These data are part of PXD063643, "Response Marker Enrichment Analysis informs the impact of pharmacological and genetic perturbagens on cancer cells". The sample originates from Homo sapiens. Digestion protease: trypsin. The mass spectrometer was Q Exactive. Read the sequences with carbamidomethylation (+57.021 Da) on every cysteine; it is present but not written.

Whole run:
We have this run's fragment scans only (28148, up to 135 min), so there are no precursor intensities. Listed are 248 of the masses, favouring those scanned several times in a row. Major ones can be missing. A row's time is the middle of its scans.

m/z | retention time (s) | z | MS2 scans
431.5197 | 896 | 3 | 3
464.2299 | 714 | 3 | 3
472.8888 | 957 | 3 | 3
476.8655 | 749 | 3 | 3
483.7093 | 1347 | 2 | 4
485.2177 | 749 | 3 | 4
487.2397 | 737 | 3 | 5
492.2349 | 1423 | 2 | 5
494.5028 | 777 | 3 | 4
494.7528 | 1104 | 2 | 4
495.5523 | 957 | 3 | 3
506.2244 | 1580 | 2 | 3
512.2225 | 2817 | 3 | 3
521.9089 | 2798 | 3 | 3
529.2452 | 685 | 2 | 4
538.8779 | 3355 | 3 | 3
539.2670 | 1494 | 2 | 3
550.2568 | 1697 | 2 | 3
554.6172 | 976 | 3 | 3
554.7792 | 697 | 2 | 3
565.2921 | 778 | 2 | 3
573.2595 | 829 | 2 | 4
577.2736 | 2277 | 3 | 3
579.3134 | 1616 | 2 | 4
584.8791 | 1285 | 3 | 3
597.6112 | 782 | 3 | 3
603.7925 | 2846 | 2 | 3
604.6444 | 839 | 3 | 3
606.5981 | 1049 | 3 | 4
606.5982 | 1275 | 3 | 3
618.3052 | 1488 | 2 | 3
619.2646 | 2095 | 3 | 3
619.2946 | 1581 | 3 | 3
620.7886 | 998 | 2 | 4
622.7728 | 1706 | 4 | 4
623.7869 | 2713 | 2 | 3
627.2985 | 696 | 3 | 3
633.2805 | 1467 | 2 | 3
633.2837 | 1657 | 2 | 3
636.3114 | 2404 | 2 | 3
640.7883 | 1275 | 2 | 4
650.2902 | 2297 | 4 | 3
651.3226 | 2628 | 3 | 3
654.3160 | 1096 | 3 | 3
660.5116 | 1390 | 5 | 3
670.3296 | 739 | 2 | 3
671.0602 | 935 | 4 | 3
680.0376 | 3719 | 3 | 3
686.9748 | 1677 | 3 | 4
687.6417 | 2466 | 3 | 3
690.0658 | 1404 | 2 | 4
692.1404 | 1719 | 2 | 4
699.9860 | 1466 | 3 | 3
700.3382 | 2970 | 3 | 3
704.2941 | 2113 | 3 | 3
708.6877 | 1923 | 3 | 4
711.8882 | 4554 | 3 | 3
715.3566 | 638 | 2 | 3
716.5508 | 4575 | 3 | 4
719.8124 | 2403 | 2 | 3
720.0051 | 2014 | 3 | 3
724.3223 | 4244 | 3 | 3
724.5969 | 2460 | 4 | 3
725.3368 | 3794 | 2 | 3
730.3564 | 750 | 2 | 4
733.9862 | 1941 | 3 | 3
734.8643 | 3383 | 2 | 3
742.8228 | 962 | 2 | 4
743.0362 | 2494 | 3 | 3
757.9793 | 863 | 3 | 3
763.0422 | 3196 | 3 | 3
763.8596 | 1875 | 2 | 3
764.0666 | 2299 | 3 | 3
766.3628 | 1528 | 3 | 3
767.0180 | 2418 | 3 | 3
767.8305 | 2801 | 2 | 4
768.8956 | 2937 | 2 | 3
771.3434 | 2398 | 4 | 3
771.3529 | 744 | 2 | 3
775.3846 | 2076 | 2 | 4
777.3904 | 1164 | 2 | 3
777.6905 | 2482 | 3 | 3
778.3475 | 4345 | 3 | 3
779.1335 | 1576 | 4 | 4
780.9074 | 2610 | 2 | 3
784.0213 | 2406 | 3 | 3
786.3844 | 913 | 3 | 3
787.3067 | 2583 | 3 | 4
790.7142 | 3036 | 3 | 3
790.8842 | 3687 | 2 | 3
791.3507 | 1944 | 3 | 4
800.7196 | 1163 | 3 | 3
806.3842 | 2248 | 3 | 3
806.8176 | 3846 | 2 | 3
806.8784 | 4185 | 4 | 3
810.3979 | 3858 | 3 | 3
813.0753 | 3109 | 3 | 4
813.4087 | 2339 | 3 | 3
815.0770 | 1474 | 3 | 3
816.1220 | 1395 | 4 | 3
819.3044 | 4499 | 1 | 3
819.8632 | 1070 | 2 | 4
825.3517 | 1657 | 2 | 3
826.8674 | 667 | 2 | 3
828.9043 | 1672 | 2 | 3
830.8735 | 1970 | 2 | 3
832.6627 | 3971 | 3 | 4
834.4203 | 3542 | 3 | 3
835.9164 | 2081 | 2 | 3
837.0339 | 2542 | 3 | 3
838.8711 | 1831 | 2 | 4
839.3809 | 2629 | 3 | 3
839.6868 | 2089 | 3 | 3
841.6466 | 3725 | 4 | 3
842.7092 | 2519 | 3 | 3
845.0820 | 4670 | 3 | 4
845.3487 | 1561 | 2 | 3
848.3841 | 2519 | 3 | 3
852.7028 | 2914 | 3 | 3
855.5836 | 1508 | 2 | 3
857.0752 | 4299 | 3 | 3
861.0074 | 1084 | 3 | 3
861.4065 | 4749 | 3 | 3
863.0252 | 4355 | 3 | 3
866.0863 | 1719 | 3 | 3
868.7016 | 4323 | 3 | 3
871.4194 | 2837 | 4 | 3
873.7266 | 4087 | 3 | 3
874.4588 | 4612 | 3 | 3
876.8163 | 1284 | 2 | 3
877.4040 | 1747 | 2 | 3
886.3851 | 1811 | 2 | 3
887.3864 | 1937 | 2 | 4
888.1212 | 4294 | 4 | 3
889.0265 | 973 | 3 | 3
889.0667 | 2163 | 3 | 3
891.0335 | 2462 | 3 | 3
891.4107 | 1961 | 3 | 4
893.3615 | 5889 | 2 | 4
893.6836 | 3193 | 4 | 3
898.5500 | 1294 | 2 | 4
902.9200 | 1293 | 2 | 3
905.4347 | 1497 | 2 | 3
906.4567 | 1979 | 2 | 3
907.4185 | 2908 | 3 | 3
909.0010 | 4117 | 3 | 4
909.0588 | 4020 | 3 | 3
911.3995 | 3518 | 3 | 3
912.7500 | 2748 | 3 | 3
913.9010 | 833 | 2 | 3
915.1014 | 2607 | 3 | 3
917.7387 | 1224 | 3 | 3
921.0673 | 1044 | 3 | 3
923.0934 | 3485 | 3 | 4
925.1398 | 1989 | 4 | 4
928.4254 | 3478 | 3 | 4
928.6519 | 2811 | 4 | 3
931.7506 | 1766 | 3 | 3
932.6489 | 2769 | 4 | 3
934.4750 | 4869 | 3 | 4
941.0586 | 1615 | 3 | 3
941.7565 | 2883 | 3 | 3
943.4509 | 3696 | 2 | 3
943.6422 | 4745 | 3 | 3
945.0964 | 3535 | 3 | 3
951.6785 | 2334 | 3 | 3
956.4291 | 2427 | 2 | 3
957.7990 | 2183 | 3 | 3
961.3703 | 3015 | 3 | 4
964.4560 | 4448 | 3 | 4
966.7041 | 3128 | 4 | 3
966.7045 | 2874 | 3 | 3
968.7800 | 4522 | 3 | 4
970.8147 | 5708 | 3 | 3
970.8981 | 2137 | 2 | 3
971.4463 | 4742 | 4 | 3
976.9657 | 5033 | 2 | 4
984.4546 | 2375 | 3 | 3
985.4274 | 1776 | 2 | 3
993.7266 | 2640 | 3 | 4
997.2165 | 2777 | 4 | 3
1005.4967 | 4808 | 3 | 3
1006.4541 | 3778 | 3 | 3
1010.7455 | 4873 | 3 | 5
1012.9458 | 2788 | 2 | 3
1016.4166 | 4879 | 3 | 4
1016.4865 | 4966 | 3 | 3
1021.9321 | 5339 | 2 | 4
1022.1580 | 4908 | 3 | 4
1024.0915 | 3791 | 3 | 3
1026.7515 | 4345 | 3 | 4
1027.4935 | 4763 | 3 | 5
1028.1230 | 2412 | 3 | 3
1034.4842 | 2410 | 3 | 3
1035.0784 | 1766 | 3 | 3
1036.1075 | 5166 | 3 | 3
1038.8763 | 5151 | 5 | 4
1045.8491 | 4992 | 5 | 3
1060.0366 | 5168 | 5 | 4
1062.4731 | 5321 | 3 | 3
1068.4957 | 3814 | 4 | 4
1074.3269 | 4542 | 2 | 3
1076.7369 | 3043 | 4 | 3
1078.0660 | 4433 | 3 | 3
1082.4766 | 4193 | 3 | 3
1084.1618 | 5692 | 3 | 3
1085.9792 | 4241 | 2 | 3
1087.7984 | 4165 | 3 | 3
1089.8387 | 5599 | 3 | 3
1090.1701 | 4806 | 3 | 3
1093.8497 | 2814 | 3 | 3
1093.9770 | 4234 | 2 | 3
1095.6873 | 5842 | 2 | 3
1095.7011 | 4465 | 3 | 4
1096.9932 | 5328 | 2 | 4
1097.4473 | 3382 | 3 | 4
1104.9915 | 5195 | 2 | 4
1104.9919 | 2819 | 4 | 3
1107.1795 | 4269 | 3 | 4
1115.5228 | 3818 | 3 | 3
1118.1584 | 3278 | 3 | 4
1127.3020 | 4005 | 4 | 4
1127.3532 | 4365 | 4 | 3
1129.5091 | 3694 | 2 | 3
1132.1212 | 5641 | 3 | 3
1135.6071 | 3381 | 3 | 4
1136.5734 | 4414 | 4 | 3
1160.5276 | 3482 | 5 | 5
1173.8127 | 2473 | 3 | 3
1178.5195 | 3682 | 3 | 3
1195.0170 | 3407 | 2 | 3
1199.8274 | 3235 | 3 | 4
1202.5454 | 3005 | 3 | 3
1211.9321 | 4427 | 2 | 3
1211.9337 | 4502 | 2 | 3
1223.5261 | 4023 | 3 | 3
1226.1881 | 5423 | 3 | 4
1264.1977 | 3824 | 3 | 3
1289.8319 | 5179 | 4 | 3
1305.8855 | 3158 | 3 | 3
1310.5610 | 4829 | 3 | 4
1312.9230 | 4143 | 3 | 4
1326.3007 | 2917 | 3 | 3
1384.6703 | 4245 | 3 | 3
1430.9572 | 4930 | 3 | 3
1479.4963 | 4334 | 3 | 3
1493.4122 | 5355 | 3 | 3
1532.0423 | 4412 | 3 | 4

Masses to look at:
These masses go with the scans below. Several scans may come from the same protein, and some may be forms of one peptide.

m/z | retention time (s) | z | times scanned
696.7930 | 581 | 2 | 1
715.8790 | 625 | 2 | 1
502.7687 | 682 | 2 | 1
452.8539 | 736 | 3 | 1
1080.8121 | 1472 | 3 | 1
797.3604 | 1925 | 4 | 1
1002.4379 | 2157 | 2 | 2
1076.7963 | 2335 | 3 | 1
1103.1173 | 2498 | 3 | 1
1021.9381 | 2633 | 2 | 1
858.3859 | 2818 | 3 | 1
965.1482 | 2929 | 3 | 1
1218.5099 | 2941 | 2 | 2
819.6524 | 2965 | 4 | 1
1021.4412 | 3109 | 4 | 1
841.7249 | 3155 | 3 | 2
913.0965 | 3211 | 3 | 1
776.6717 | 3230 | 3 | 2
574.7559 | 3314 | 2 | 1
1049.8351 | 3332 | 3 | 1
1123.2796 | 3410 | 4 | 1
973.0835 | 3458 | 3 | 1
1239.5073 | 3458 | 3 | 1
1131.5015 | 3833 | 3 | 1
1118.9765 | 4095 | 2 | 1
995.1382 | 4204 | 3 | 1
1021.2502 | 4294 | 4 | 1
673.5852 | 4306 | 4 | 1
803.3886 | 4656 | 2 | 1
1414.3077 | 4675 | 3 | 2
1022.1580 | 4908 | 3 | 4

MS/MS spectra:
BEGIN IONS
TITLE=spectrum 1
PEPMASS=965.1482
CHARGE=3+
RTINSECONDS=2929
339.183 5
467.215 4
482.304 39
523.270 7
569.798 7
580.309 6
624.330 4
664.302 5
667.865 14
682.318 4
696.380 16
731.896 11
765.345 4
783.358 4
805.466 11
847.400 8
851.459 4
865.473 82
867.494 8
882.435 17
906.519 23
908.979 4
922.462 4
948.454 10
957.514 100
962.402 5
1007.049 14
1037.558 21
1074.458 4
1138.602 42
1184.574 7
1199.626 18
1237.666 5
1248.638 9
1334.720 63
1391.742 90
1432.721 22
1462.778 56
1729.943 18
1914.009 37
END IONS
Best candidate: TVQS[Phospho]PNSSVPSPGLAGPVTMTSVHPPIR
Posterior probability: 90%
Alternative assignments: T[Phospho]VQSPNSSVPSPGLAGPVTMTSVHPPIR (confidence 10%)
Marked peaks, taking the likeliest candidate: y4 482.304 | y10^2+ 569.798 | y12^2+ 667.865 | y13^2+ 696.380 | y14^2+ 731.896 | b8-H3PO4 783.358 | y7 805.466 | y17^2+ 865.473 | b9-H3PO4 882.435 | y8 906.519 | y18^2+ 908.979 | y19^2+ 957.514 | b9-H2O 962.402 | y20^2+ 1007.049 | y9 1037.558 | y10 1138.602 | y24^2+ 1199.626 | y11 1237.666 | y12 1334.720 | y13 1391.742 | y14 1462.778 | y17 1729.943 | y19 1914.009

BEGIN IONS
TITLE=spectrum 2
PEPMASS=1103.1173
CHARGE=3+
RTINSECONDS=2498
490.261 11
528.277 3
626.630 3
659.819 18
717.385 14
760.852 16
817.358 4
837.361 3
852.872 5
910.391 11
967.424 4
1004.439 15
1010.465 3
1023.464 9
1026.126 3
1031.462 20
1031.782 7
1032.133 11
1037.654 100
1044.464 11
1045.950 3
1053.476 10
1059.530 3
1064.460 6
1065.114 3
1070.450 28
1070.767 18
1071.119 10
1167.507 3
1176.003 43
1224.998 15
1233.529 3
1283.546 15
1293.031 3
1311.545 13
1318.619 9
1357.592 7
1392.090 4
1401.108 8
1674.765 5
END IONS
Best candidate: TPLSFTNPLHS[Phospho]DDS[Phospho]DSDERNSDGAVTQNK
Posterior probability: 45%
Alternative assignments: T[Phospho]PLSFTNPLHSDDS[Phospho]DSDERNSDGAVTQNK (confidence 25%); TPLS[Phospho]FTNPLHSDDS[Phospho]DSDERNSDGAVTQNK (confidence 10%); TPLSFT[Phospho]NPLHSDDS[Phospho]DSDERNSDGAVTQNK (confidence 5%)
Marked peaks, taking the likeliest candidate: y4 490.261 | b5-H2O 528.277 | y12^2+ 659.819 | y7 717.385 | y14^2+ 760.852 | y16-H3PO4^2+ 852.872 | y17-H3PO4^2+ 910.391 | p-H3PO4^3+ 1070.450 | y22-H3PO4^2+ 1224.998 | y12 1318.619

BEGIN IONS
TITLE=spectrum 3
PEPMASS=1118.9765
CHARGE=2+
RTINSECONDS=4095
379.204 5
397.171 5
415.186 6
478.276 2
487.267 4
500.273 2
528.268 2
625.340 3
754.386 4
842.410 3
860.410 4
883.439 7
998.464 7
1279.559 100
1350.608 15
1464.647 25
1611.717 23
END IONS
Best candidate: EVADIFNAPS[Phospho]DDEEFVGFR
Posterior probability: 99%
Marked peaks: y3 379.204 | b4-H2O 397.171 | b4 415.186 | y4 478.276 | a5 500.273 | b5 528.268 | y5 625.340 | y6 754.386 | b8-H2O 842.410 | b8 860.410 | y7 883.439 | y8 998.464 | y11-H3PO4 1279.559 | y12-H3PO4 1350.608 | y13-H3PO4 1464.647 | y14-H3PO4 1611.717

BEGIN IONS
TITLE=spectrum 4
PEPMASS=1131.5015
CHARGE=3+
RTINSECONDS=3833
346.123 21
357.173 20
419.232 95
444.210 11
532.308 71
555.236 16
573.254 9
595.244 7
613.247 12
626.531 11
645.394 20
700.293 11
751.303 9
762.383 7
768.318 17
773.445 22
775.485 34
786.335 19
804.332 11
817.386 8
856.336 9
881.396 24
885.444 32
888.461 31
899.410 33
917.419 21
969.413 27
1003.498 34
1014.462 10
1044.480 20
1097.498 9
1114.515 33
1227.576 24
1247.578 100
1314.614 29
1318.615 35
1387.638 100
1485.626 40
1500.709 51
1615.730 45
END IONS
Best candidate: QDLSEGSSISQLSFAEDIS[Phospho]ADEDDQILSQGK
Posterior probability: 98%
Marked peaks: b3 357.173 | y4 419.232 | b4 444.210 | y5 532.308 | b5-H2O 555.236 | b5 573.254 | b6-NH3 613.247 | y6 645.394 | y7 773.445 | b8-H2O 786.335 | b8 804.332 | y8 888.461 | b9-H2O 899.410 | b9 917.419 | y9 1003.498 | b11-H2O 1114.515 | b12-H2O 1227.576 | y11 1247.578 | b13-H2O 1314.614 | y12 1318.615 | y13-H3PO4 1387.638 | y13 1485.626 | y14-H3PO4 1500.709 | y15-H3PO4 1615.730

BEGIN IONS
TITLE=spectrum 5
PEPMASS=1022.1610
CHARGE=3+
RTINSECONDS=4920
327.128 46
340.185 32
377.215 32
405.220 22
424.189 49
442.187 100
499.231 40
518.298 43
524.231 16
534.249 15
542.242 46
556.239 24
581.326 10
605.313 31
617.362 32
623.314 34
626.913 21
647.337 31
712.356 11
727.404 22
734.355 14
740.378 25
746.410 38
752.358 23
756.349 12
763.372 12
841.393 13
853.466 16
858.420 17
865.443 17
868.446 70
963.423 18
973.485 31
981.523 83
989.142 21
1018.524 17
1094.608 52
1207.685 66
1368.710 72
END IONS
Best candidate: no confident match

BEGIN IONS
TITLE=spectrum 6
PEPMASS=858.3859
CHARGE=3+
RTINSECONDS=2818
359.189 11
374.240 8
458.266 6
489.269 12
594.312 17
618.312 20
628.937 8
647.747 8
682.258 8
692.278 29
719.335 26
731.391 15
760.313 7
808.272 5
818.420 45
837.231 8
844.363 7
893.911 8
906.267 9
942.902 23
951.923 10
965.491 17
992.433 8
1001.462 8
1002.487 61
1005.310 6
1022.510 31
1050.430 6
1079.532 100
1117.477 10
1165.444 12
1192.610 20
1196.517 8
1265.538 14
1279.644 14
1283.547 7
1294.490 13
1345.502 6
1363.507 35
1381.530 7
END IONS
Best candidate: SSALVS[Phospho]SHSDNESLGGFSIEDVQK
Posterior probability: 40%
Alternative assignments: SSALVSS[Phospho]HSDNESLGGFSIEDVQK (confidence 30%); SSALVSSHS[Phospho]DNESLGGFSIEDVQK (confidence 20%)
Marked peaks, taking the likeliest candidate: b4 359.189 | y3 374.240 | b5 458.266 | y4 489.269 | y5 618.312 | b12^2+ 647.747 | b13-H2O^2+ 682.258 | y6 731.391 | y7 818.420 | y8 965.491 | y9 1022.510 | y10 1079.532 | b11 1165.444 | y11 1192.610 | b12-H3PO4 1196.517 | y12 1279.644 | b13-H3PO4 1283.547 | b12 1294.490 | b13-H2O 1363.507 | b13 1381.530

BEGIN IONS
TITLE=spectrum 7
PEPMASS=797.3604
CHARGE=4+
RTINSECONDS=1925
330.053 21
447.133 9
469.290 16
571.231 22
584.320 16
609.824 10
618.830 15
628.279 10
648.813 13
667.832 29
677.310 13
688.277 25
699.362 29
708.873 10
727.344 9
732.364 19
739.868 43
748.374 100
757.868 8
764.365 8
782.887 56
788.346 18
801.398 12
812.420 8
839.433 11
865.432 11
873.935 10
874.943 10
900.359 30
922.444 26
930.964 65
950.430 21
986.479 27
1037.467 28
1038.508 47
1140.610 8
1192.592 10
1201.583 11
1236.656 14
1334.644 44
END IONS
Best candidate: IQDSDEPDLSQNS[Phospho]ITGEHSQLLDDGHKK
Posterior probability: 85%
Marked peaks: int. DSDE 447.133 | y4 469.290 | y5 584.320 | b6 688.277 | y13^2+ 732.364 | y14^2+ 782.887 | y7 812.420 | y15^2+ 839.433 | y16-H3PO4^2+ 873.935 | b8 900.359 | y17-H3PO4^2+ 930.964 | y19-H3PO4^2+ 1038.508 | y10 1140.610

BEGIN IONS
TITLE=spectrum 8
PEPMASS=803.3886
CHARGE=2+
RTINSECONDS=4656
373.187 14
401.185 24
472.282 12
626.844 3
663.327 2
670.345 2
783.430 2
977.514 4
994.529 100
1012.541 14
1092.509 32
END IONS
Best candidate: [Acetyl]-MNLLPNIES[Phospho]PVTR
Posterior probability: 90%
Marked peaks: a3 373.187 | b3 401.185 | y4 472.282 | y6-H3PO4 670.345 | y7-H3PO4 783.430 | y9-H3PO4 994.529 | y9 1092.509

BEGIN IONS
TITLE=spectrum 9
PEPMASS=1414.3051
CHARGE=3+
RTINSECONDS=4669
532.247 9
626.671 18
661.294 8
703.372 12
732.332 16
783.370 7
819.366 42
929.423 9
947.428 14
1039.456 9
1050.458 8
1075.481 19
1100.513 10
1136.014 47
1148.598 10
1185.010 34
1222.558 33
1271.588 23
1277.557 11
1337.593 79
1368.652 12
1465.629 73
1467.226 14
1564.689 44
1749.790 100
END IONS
Best candidate: GPLPS[Phospho]PTAGLEESSGQGPSS[Phospho]PVALLGQVQDFQQSAECQPK via the M+2 peak
Posterior probability: 40%
Alternative assignments: GPLPS[Phospho]PTAGLEESSGQGPS[Phospho]SPVALLGQVQDFQQSAECQPK via the M+2 peak (confidence 10%); GPLPSPTAGLEESSGQGPS[Phospho]S[Phospho]PVALLGQVQDFQQSAECQPK via the M+2 peak (confidence 10%); GPLPSPTAGLEES[Phospho]SGQGPSS[Phospho]PVALLGQVQDFQQSAECQPK via the M+2 peak (confidence 5%)
Marked peaks, taking the likeliest candidate: y4 532.247 | y5 661.294 | b8-H3PO4 703.372 | y6 732.332 | y7 819.366 | y8-H2O 929.423 | y8 947.428 | y9 1075.481 | b11 1100.513 | y10 1222.558 | y11 1337.593 | y12 1465.629 | y13 1564.689 | y15 1749.790

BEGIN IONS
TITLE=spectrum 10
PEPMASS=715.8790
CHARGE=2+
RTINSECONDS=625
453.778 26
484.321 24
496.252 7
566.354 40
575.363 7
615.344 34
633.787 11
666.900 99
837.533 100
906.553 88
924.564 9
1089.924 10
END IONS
Best candidate: SNPKS[Phospho]PQKPIVR
Posterior probability: 90%
Marked peaks: y8-H3PO4^2+ 453.778 | y4 484.321 | b5-H3PO4 496.252 | y10-H3PO4^2+ 566.354 | y10^2+ 615.344 | p-H3PO4^2+ 666.900 | y7 837.533 | y8-H3PO4 906.553

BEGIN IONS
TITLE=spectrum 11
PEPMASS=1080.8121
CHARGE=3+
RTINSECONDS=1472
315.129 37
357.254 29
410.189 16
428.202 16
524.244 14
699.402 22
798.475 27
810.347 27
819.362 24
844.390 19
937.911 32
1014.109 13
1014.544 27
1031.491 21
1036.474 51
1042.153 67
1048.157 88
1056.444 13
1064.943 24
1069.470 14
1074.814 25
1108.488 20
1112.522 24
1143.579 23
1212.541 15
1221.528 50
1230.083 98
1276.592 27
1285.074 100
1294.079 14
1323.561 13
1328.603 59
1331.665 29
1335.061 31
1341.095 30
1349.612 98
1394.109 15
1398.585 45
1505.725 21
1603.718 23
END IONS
Best candidate: EANLQQNEEKNHSDSSTSESEVSSVS[Phospho]PLK
Posterior probability: 70%
Alternative assignments: EANLQQNEEKNHSDSSTSESEVS[Phospho]SVSPLK (confidence 15%); EANLQQNEEKNHSDSSTSESEVSS[Phospho]VSPLK (confidence 10%)
Marked peaks, taking the likeliest candidate: b3 315.129 | y3 357.254 | y4 524.244 | y7-H3PO4 699.402 | y8-H3PO4 798.475 | b14-H2O^2+ 810.347 | b14^2+ 819.362 | y10-H3PO4 1014.544 | p-H3PO4^3+ 1048.157 | b9 1056.444 | b19^2+ 1064.943 | p-H2O^3+ 1074.814 | b20^2+ 1108.488 | y10 1112.522 | y11-H3PO4 1143.579 | y23-H3PO4^2+ 1230.083 | y24-H3PO4^2+ 1294.079 | y12 1328.603 | y13-H3PO4 1331.665 | y25-NH3^2+ 1398.585 | y15-H3PO4 1505.725 | y15 1603.718

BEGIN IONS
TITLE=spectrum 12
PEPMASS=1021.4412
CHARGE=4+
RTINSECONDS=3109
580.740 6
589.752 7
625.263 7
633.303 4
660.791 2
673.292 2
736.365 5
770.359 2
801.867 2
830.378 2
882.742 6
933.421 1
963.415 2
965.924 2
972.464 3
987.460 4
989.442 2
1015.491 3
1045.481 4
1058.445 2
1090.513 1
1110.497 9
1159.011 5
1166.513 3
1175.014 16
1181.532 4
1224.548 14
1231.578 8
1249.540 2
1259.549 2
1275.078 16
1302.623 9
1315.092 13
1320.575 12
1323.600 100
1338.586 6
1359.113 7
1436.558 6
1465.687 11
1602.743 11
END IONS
Best candidate: LHGPTETS[Phospho]SCSGAAPTVEMDEELHYASLNFHGMNPSK via the M+1 peak
Posterior probability: 30%
Alternative assignments: LHGPTETSS[Phospho]CSGAAPTVEMDEELHYASLNFHGMNPSK via the M+1 peak (confidence 30%); LHGPTETSSCS[Phospho]GAAPTVEMDEELHYASLNFHGMNPSK via the M+1 peak (confidence 25%)
Marked peaks, taking the likeliest candidate: y6 633.303 | b7 736.365 | y7 770.359 | y14^2+ 801.867 | y23^3+ 882.742 | y17^2+ 987.460 | y19^2+ 1110.497 | y20-NH3^2+ 1166.513 | y20^2+ 1175.014 | y21^2+ 1224.548 | y11 1231.578 | y22^2+ 1275.078 | y12 1302.623 | y23-NH3^2+ 1315.092 | y23^2+ 1323.600 | b14-H3PO4 1338.586 | y24^2+ 1359.113 | b14 1436.558 | y13 1465.687 | y14 1602.743

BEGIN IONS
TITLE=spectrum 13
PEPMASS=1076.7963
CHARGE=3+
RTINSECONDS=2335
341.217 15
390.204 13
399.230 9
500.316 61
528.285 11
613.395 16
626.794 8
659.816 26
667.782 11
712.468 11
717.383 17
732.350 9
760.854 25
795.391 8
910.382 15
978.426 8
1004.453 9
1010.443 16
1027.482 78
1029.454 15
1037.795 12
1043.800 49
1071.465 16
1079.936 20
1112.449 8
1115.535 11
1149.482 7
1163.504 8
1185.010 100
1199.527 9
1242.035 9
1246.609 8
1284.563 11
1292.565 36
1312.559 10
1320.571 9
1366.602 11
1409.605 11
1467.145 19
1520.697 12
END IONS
Best candidate: TPLSFTNPLHSDDS[Phospho]DSDERNSDGAVTQNK via the M+1 peak
Posterior probability: 70%
Alternative assignments: TPLSFTNPLHS[Phospho]DDSDSDERNSDGAVTQNK via the M+1 peak (confidence 20%)
Marked peaks, taking the likeliest candidate: b4 399.230 | b5-H2O 528.285 | y12^2+ 659.816 | y7 717.383 | y14^2+ 760.854 | y17-H3PO4^2+ 910.382 | p-H3PO4^3+ 1043.800 | y20-H3PO4^2+ 1079.936 | b21-H3PO4^2+ 1149.482 | y22-H3PO4^2+ 1185.010 | y23-H3PO4^2+ 1242.035 | y24-H3PO4^2+ 1292.565 | b25-H3PO4^2+ 1320.571 | y26-H3PO4^2+ 1409.605 | y14 1520.697

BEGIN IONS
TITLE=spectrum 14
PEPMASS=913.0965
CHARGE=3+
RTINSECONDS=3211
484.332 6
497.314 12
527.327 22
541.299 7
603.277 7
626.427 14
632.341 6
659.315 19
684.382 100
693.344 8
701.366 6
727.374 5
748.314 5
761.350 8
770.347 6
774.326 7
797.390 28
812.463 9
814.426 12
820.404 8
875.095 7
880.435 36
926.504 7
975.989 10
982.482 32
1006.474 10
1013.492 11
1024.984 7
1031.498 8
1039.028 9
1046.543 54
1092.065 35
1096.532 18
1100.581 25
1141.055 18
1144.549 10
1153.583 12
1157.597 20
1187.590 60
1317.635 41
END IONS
Best candidate: HQS[Phospho]LDLGSLLFEGCSNSKPVNAAGR
Posterior probability: 90%
Marked peaks: y13^2+ 659.315 | y7 684.382 | b6 774.326 | y15^2+ 797.390 | y8 812.463 | b8-H3PO4 820.404 | p-H3PO4^3+ 880.435 | y19^2+ 982.482 | y20^2+ 1039.028 | b10-H3PO4 1046.543 | y21^2+ 1096.532 | y11 1100.581 | b10 1144.549 | y23-H3PO4^2+ 1187.590 | y13 1317.635

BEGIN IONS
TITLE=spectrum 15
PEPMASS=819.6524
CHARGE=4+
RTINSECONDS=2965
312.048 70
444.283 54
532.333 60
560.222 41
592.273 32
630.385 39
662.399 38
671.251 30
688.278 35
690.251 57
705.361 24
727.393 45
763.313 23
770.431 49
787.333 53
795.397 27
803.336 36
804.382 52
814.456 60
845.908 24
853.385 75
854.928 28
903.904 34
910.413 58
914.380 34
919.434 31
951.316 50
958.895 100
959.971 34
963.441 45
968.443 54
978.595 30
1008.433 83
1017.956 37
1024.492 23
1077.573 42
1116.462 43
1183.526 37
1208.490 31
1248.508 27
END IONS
Best candidate: KTVSLTPSPTTQVETPDLVDHDNTS[Phospho]PLFR
Posterior probability: 80%
Alternative assignments: KTVSLTPSPTTQVETPDLVDHDNT[Phospho]SPLFR (confidence 10%)
Marked peaks, taking the likeliest candidate: y4 532.333 | y10-H3PO4^2+ 592.273 | b6 630.385 | y14-H3PO4^2+ 804.382 | b8 814.456 | y14^2+ 853.385 | y15-H3PO4^2+ 854.928 | y15^2+ 903.904 | y16-H3PO4^2+ 919.434 | y16^2+ 968.443 | y17^2+ 1017.956 | y10-H3PO4 1183.526

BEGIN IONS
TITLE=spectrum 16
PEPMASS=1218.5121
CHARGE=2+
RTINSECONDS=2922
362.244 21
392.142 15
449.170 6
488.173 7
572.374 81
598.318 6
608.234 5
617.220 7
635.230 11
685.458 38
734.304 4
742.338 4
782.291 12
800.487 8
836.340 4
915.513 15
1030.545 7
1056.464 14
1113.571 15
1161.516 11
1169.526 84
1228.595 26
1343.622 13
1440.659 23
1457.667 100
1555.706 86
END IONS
Best candidate: GGEFDEFVNDDT[Phospho]DDDLPISKK
Posterior probability: 99%
Marked peaks: y3 362.244 | int. EFD 392.142 | int. GEFD 449.170 | b5-H2O 488.173 | y5 572.374 | b6-H2O 617.220 | b6 635.230 | y6 685.458 | b7 782.291 | y7 800.487 | y8 915.513 | y9 1030.545 | y10-H3PO4 1113.571 | p-H3PO4^2+ 1169.526 | y11-H3PO4 1228.595 | y12-H3PO4 1343.622 | y13-H3PO4 1457.667

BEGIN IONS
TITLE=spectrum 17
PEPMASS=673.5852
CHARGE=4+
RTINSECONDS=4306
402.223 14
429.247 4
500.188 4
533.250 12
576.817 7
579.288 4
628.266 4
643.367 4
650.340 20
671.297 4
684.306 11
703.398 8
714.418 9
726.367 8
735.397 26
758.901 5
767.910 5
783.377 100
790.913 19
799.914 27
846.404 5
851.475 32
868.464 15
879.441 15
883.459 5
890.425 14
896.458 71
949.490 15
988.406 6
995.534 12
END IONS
Best candidate: VIHDNFGIVEGLM[Oxidation]TTVHAITAT[Phospho]QK
Posterior probability: 70%
Alternative assignments: VIHDNFGIVEGLM[Oxidation]TTVHAIT[Phospho]ATQK (confidence 30%)
Marked peaks, taking the likeliest candidate: y4-H3PO4 429.247 | y11-H3PO4^2+ 576.817 | b5 579.288 | y5 628.266 | y6-H3PO4 643.367 | y12-H3PO4^2+ 650.340 | y7-H3PO4 714.418 | b6 726.367 | y14-H3PO4^2+ 735.397 | b7 783.377 | y15-H3PO4^2+ 799.914 | y8-H3PO4 851.475 | a8 868.464 | b8-NH3 879.441 | b8 896.458 | b9 995.534

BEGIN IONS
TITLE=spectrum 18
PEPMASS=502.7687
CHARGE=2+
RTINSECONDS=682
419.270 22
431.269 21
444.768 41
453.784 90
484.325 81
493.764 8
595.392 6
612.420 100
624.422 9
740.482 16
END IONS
Best candidate: S[Phospho]PQKPIVR
Posterior probability: 90%
Marked peaks: y7^2+ 419.270 | p-H3PO4^2+ 453.784 | y4 484.325 | p-H2O^2+ 493.764 | y5-NH3 595.392 | y5 612.420 | y6 740.482

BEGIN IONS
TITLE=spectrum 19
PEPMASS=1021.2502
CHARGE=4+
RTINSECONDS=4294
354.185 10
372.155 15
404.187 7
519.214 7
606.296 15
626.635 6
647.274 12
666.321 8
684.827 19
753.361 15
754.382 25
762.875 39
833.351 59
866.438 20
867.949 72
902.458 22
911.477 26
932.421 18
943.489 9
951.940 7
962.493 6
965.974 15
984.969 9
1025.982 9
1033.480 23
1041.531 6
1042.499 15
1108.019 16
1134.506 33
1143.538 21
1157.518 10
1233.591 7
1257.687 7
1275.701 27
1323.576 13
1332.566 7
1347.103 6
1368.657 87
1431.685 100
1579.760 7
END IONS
Best candidate: EEILQPPEPHPVPPILTPS[Phospho]PPSAFPTVTTVWQDNDR
Posterior probability: 45%
Alternative assignments: EEILQPPEPHPVPPILT[Phospho]PSPPSAFPTVTTVWQDNDR (confidence 40%)
Marked peaks, taking the likeliest candidate: y3 404.187 | y4 519.214 | y5 647.274 | y6 833.351 | y7 932.421 | y17^2+ 965.974 | y8 1033.480 | y9 1134.506 | y10 1233.591 | y12 1431.685

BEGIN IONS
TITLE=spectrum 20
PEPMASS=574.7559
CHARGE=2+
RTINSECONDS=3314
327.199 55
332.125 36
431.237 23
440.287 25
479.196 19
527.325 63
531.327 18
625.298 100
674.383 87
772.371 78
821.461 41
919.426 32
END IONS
Best candidate: DNFFSLT[Phospho]PK
Posterior probability: 99%
Marked peaks: y3-H3PO4 327.199 | y4-H3PO4 440.287 | y5-H3PO4 527.325 | y5 625.298 | y6-H3PO4 674.383 | y6 772.371 | y7-H3PO4 821.461 | y7 919.426

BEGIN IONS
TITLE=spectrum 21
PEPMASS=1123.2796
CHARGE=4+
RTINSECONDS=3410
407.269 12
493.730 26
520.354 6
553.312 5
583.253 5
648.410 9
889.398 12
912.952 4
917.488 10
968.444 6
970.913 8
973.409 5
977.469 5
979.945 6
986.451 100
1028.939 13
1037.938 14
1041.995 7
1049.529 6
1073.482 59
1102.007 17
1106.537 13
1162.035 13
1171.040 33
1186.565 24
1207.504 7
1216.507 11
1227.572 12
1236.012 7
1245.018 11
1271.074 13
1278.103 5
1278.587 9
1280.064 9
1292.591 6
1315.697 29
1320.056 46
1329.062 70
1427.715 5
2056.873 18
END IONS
Best candidate: RKASISLTDDEVDDEEETIEEEEANEGVVDHQTELSNLAK via the M+3 peak
Posterior probability: 60%
Marked peaks: y17^2+ 912.952 | y18^2+ 977.469 | y19^2+ 1041.995 | y20^2+ 1106.537 | y21-H2O^2+ 1162.035 | y21^2+ 1171.040 | y22^2+ 1227.572 | y23^2+ 1278.103 | b12 1315.697

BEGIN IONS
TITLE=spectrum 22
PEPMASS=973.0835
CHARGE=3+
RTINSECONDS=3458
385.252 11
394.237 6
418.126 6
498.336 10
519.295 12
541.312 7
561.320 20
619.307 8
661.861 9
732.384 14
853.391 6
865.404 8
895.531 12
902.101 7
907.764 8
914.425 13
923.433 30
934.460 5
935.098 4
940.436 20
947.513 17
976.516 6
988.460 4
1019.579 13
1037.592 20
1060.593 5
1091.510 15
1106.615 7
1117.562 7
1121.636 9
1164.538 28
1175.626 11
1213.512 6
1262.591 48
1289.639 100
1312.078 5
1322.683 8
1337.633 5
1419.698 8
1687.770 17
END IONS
Best candidate: KS[Phospho]PVFS[Phospho]DEDSDLDFDISKLEQQSK
Posterior probability: 55%
Alternative assignments: KS[Phospho]PVFSDEDS[Phospho]DLDFDISKLEQQSK (confidence 30%)
Marked peaks, taking the likeliest candidate: b4-H3PO4 394.237 | b5-H3PO4 541.312 | y5 619.307 | y11^2+ 661.861 | y6 732.384 | y16^2+ 934.460 | p-H3PO4^3+ 940.436 | y8 947.513 | y9 1060.593 | y20-H3PO4^2+ 1164.538 | y10 1175.626 | y20^2+ 1213.512 | y22-H3PO4^2+ 1262.591 | y11 1322.683 | y12-H2O 1419.698

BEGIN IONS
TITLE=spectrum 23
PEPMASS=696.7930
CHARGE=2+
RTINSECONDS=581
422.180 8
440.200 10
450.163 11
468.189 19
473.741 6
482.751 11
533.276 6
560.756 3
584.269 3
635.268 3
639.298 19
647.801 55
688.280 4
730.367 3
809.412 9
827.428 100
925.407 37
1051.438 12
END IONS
Best candidate: NDTHPTTGSAS[Phospho]PK
Posterior probability: 55%
Alternative assignments: NDTHPTTGS[Phospho]ASPK (confidence 15%); NDTHPT[Phospho]TGSASPK (confidence 10%); NDTHPTT[Phospho]GSASPK (confidence 10%)
Marked peaks, taking the likeliest candidate: b4 468.189 | y10-H3PO4^2+ 482.751 | y11-H3PO4^2+ 533.276 | p-H3PO4^2+ 647.801 | p-NH3^2+ 688.280 | y8-H3PO4 730.367 | y9-H3PO4 827.428 | y9 925.407 | b11-H3PO4 1051.438

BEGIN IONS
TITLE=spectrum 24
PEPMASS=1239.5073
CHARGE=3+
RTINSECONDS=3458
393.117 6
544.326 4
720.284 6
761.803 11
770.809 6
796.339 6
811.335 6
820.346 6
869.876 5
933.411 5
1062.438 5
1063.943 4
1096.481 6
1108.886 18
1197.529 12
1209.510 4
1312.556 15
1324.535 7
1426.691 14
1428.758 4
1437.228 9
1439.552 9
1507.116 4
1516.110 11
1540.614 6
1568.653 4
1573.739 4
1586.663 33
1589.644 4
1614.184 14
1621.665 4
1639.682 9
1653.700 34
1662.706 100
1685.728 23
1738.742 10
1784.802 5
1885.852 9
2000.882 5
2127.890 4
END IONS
Best candidate: S[Phospho]PQPPVEEEDEHFDDTVVCLDTYNCDLHFK via the M+1 peak
Posterior probability: 55%
Marked peaks: b3 393.117 | y4 544.326 | y7 933.411 | y8 1096.481 | y9 1197.529 | y10 1312.556 | y24-NH3^2+ 1507.116 | y12-NH3 1568.653 | y27-NH3^2+ 1653.700 | b28-H3PO4^2+ 1662.706

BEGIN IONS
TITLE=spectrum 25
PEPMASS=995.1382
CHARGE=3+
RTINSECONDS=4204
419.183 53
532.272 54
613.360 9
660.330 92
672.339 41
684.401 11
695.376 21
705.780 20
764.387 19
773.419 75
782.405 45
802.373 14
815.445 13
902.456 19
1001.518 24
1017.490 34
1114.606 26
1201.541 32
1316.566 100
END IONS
Best candidate: S[Phospho]RWSGSHQFEQLSGSILWMAPEVIR via the M+2 peak
Posterior probability: 50%
Alternative assignments: SRWSGS[Phospho]HQFEQLSGSILWMAPEVIR via the M+2 peak (confidence 15%); SRWS[Phospho]GSHQFEQLSGSILWMAPEVIR via the M+2 peak (confidence 15%)
Marked peaks, taking the likeliest candidate: y5 613.360 | y6 684.401 | b11^2+ 705.780 | y7 815.445 | y8 1001.518 | y9 1114.606

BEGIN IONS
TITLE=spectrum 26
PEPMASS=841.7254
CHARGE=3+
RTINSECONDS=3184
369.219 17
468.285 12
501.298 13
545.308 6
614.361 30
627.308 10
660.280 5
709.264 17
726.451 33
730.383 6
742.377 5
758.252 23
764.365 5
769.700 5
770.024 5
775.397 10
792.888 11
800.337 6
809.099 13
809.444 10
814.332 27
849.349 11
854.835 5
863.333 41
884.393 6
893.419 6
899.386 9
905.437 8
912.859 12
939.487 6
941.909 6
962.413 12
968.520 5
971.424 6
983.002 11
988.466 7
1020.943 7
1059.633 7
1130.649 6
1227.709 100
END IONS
Best candidate: ESPFSTSAS[Phospho]PLLSGSQHFDVPPR
Posterior probability: 45%
Alternative assignments: ES[Phospho]PFSTSASPLLSGSQHFDVPPR (confidence 10%); ESPFSTS[Phospho]ASPLLSGSQHFDVPPR (confidence 10%); ESPFST[Phospho]SASPLLSGSQHFDVPPR (confidence 5%)
Marked peaks, taking the likeliest candidate: y3 369.219 | y4 468.285 | y6 730.383 | y14^2+ 775.397 | b18-NH3^2+ 962.413 | y18^2+ 988.466

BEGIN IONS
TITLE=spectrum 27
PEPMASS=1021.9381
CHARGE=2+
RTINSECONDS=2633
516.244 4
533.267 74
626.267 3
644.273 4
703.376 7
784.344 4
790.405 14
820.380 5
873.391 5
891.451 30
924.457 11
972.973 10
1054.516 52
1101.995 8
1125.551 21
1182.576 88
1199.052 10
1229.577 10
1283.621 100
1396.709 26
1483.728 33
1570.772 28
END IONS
Best candidate: S[Phospho]SSMSSLTGAYTSGIPSSSR
Posterior probability: 35%
Alternative assignments: SS[Phospho]SMSSLTGAYTSGIPSSSR (confidence 35%); SSS[Phospho]MSSLTGAYTSGIPSSSR (confidence 25%)
Marked peaks, taking the likeliest candidate: y5-NH3 516.244 | y5 533.267 | y7 703.376 | y8 790.405 | y9 891.451 | y10 1054.516 | y11 1125.551 | y12 1182.576 | y13 1283.621 | y14 1396.709 | y15 1483.728 | y16 1570.772

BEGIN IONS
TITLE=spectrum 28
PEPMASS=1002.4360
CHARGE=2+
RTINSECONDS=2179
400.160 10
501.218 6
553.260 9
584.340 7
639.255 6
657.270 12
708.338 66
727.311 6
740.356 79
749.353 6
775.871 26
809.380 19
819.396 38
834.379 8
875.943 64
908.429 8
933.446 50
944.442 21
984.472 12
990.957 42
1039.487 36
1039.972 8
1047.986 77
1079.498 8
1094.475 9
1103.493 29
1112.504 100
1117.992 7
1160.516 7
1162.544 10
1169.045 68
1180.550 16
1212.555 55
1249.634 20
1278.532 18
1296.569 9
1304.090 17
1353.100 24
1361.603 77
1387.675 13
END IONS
Best candidate: FHDTSS[Phospho]PLMVTPPSAEAH
Posterior probability: 50%
Alternative assignments: FHDTS[Phospho]SPLMVTPPSAEAH (confidence 30%); FHDT[Phospho]SSPLMVTPPSAEAH (confidence 5%)
Marked peaks, taking the likeliest candidate: b3 400.160 | b4 501.218 | int. PPSAEA 553.260 | b6-H3PO4 657.270 | y7 708.338 | b14-H3PO4^2+ 740.356 | b15-H3PO4^2+ 775.871 | y8 809.380 | y10 1039.487 | y12 1249.634 | b11-H2O 1278.532

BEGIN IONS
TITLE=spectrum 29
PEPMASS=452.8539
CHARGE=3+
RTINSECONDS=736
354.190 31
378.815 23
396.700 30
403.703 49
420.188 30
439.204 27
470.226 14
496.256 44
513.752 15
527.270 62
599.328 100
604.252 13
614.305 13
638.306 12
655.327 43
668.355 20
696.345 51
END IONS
Best candidate: S[Phospho]YSFHQSQHR
Posterior probability: 90%
Alternative assignments: SY[Phospho]SFHQSQHR (confidence 5%)
Marked peaks, taking the likeliest candidate: y6^2+ 396.700 | p-H3PO4^3+ 420.188 | y7^2+ 470.226 | y8^2+ 513.752 | y4 527.270 | b5-H3PO4 604.252 | y5-NH3 638.306 | y5 655.327

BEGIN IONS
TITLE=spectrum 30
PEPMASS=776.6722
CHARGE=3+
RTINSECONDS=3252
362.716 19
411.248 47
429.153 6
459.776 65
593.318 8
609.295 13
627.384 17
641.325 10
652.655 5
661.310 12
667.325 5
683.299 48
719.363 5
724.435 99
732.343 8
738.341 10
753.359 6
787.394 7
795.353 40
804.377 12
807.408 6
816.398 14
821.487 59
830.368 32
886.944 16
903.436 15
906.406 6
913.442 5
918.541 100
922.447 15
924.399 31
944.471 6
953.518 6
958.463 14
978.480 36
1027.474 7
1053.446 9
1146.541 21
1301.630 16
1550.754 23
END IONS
Best candidate: no confident match

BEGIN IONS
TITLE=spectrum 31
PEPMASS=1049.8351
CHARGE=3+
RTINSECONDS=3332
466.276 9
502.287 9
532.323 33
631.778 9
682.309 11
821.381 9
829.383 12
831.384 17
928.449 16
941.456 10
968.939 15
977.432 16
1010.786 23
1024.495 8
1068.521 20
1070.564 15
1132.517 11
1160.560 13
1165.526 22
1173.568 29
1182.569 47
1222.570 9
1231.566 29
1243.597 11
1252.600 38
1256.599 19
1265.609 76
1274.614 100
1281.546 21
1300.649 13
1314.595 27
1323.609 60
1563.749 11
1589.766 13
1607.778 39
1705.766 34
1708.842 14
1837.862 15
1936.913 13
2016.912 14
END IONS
Best candidate: TVSLTPSPTTQVETPDLVDHDNTS[Phospho]PLFR
Posterior probability: 75%
Alternative assignments: TVSLTPSPTTQVETPDLVDHDNT[Phospho]SPLFR (confidence 10%)
Marked peaks, taking the likeliest candidate: b5 502.287 | y4 532.323 | y9-H3PO4 1068.521 | y19^2+ 1132.517 | y21-H3PO4^2+ 1182.569 | y21-H2O^2+ 1222.570 | y21^2+ 1231.566 | y23-H3PO4^2+ 1274.614 | y23-H2O^2+ 1314.595 | y23^2+ 1323.609 | y14-H3PO4 1607.778 | y14 1705.766 | y15-H3PO4 1708.842 | y16-H3PO4 1837.862 | y17-H2O 2016.912

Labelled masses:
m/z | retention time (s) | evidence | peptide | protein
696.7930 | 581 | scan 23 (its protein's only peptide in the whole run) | NDTHPTTGSAS[Phospho]PK (site uncertain) | CD33 (rests on one peptide)
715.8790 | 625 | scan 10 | SNPKS[Phospho]PQKPIVR | BRAF
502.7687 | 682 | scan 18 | S[Phospho]PQKPIVR | BRAF
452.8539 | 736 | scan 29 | S[Phospho]YSFHQSQHR (site uncertain) | PPHLN1
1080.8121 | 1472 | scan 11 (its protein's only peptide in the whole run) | EANLQQNEEKNHSDSSTSESEVSSVS[Phospho]PLK (site uncertain) | PPP4R2 (rests on one peptide)
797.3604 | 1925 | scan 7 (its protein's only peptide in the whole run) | IQDSDEPDLSQNS[Phospho]ITGEHSQLLDDGHKK | SLC12A6 (rests on one peptide)
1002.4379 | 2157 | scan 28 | FHDTSS[Phospho]PLMVTPPSAEAH (site uncertain) | EPS15L1
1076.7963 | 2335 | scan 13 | TPLSFTNPLHSDDS[Phospho]DSDERNSDGAVTQNK via the M+1 peak (site uncertain) | PTPN12
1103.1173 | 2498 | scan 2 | TPLSFTNPLHS[Phospho]DDS[Phospho]DSDERNSDGAVTQNK (site uncertain) | PTPN12
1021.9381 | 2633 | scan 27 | S[Phospho]SSMSSLTGAYTSGIPSSSR (site uncertain) | POM121C
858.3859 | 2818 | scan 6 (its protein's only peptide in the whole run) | SSALVS[Phospho]SHSDNESLGGFSIEDVQK (site uncertain) | PHF6 (rests on one peptide)
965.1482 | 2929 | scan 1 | TVQS[Phospho]PNSSVPSPGLAGPVTMTSVHPPIR (site uncertain) | TRIM24
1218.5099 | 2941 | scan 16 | GGEFDEFVNDDT[Phospho]DDDLPISKK | CTR9
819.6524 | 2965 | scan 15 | KTVSLTPSPTTQVETPDLVDHDNTS[Phospho]PLFR (site uncertain) | PTPN12
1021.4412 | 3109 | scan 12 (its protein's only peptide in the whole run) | LHGPTETS[Phospho]SCSGAAPTVEMDEELHYASLNFHGMNPSK via the M+1 peak (site uncertain) | CD33 (rests on one peptide)
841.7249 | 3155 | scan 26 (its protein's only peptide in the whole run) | ESPFSTSAS[Phospho]PLLSGSQHFDVPPR (only a guess) | XPO1, if the peptide is right (rests on one peptide)
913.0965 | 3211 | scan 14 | HQS[Phospho]LDLGSLLFEGCSNSKPVNAAGR | PTPN22
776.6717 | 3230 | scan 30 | not assigned | -
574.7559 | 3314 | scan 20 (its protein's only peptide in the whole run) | DNFFSLT[Phospho]PK | SGO2 (rests on one peptide)
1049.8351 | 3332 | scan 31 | TVSLTPSPTTQVETPDLVDHDNTS[Phospho]PLFR (site uncertain) | PTPN12
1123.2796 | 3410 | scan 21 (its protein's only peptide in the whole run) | RKASISLTDDEVDDEEETIEEEEANEGVVDHQTELSNLAK via the M+3 peak (uncertain) | EP400, if the peptide is right (rests on one peptide)
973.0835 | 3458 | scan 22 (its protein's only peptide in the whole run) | KS[Phospho]PVFS[Phospho]DEDSDLDFDISKLEQQSK (site uncertain) | MPHOSPH10 (rests on one peptide)
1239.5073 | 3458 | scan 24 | S[Phospho]PQPPVEEEDEHFDDTVVCLDTYNCDLHFK via the M+1 peak (uncertain) | HNRNPU, if the peptide is right
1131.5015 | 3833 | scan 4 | QDLSEGSSISQLSFAEDIS[Phospho]ADEDDQILSQGK | RRP1B
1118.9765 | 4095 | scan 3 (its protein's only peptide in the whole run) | EVADIFNAPS[Phospho]DDEEFVGFR | CDCA7L (rests on one peptide)
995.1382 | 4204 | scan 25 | S[Phospho]RWSGSHQFEQLSGSILWMAPEVIR via the M+2 peak (uncertain) | BRAF, if the peptide is right
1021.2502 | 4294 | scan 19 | EEILQPPEPHPVPPILTPS[Phospho]PPSAFPTVTTVWQDNDR (site uncertain) | PTPN12
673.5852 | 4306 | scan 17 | VIHDNFGIVEGLM[Oxidation]TTVHAITAT[Phospho]QK (site uncertain) | GAPDH
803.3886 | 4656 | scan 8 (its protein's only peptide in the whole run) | [Acetyl]-MNLLPNIES[Phospho]PVTR | PSMC3 (rests on one peptide)
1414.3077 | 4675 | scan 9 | GPLPS[Phospho]PTAGLEESSGQGPSS[Phospho]PVALLGQVQDFQQSAECQPK via the M+2 peak (only a guess) | PLEKHG3, if the peptide is right
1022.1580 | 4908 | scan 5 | not assigned | -

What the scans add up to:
- Scans 2, 13, 15, 19 and 31: 4 peptides of Tyrosine-protein phosphatase non-receptor type 12 (PTPN12, Q05209). These scans cover residues 351-386 and 564-621 of its 780 residues.
- Scans 10 and 18: 2 peptides of Serine/threonine-protein kinase B-raf (BRAF, P15056). These scans cover residues 147-158 of its 766 residues. Scan 25 may belong here too.
- Scans 12 and 23: 2 peptides of Myeloid cell surface antigen CD33 (CD33, P20138). These scans cover residues 297-309 and 316-352 of its 364 residues.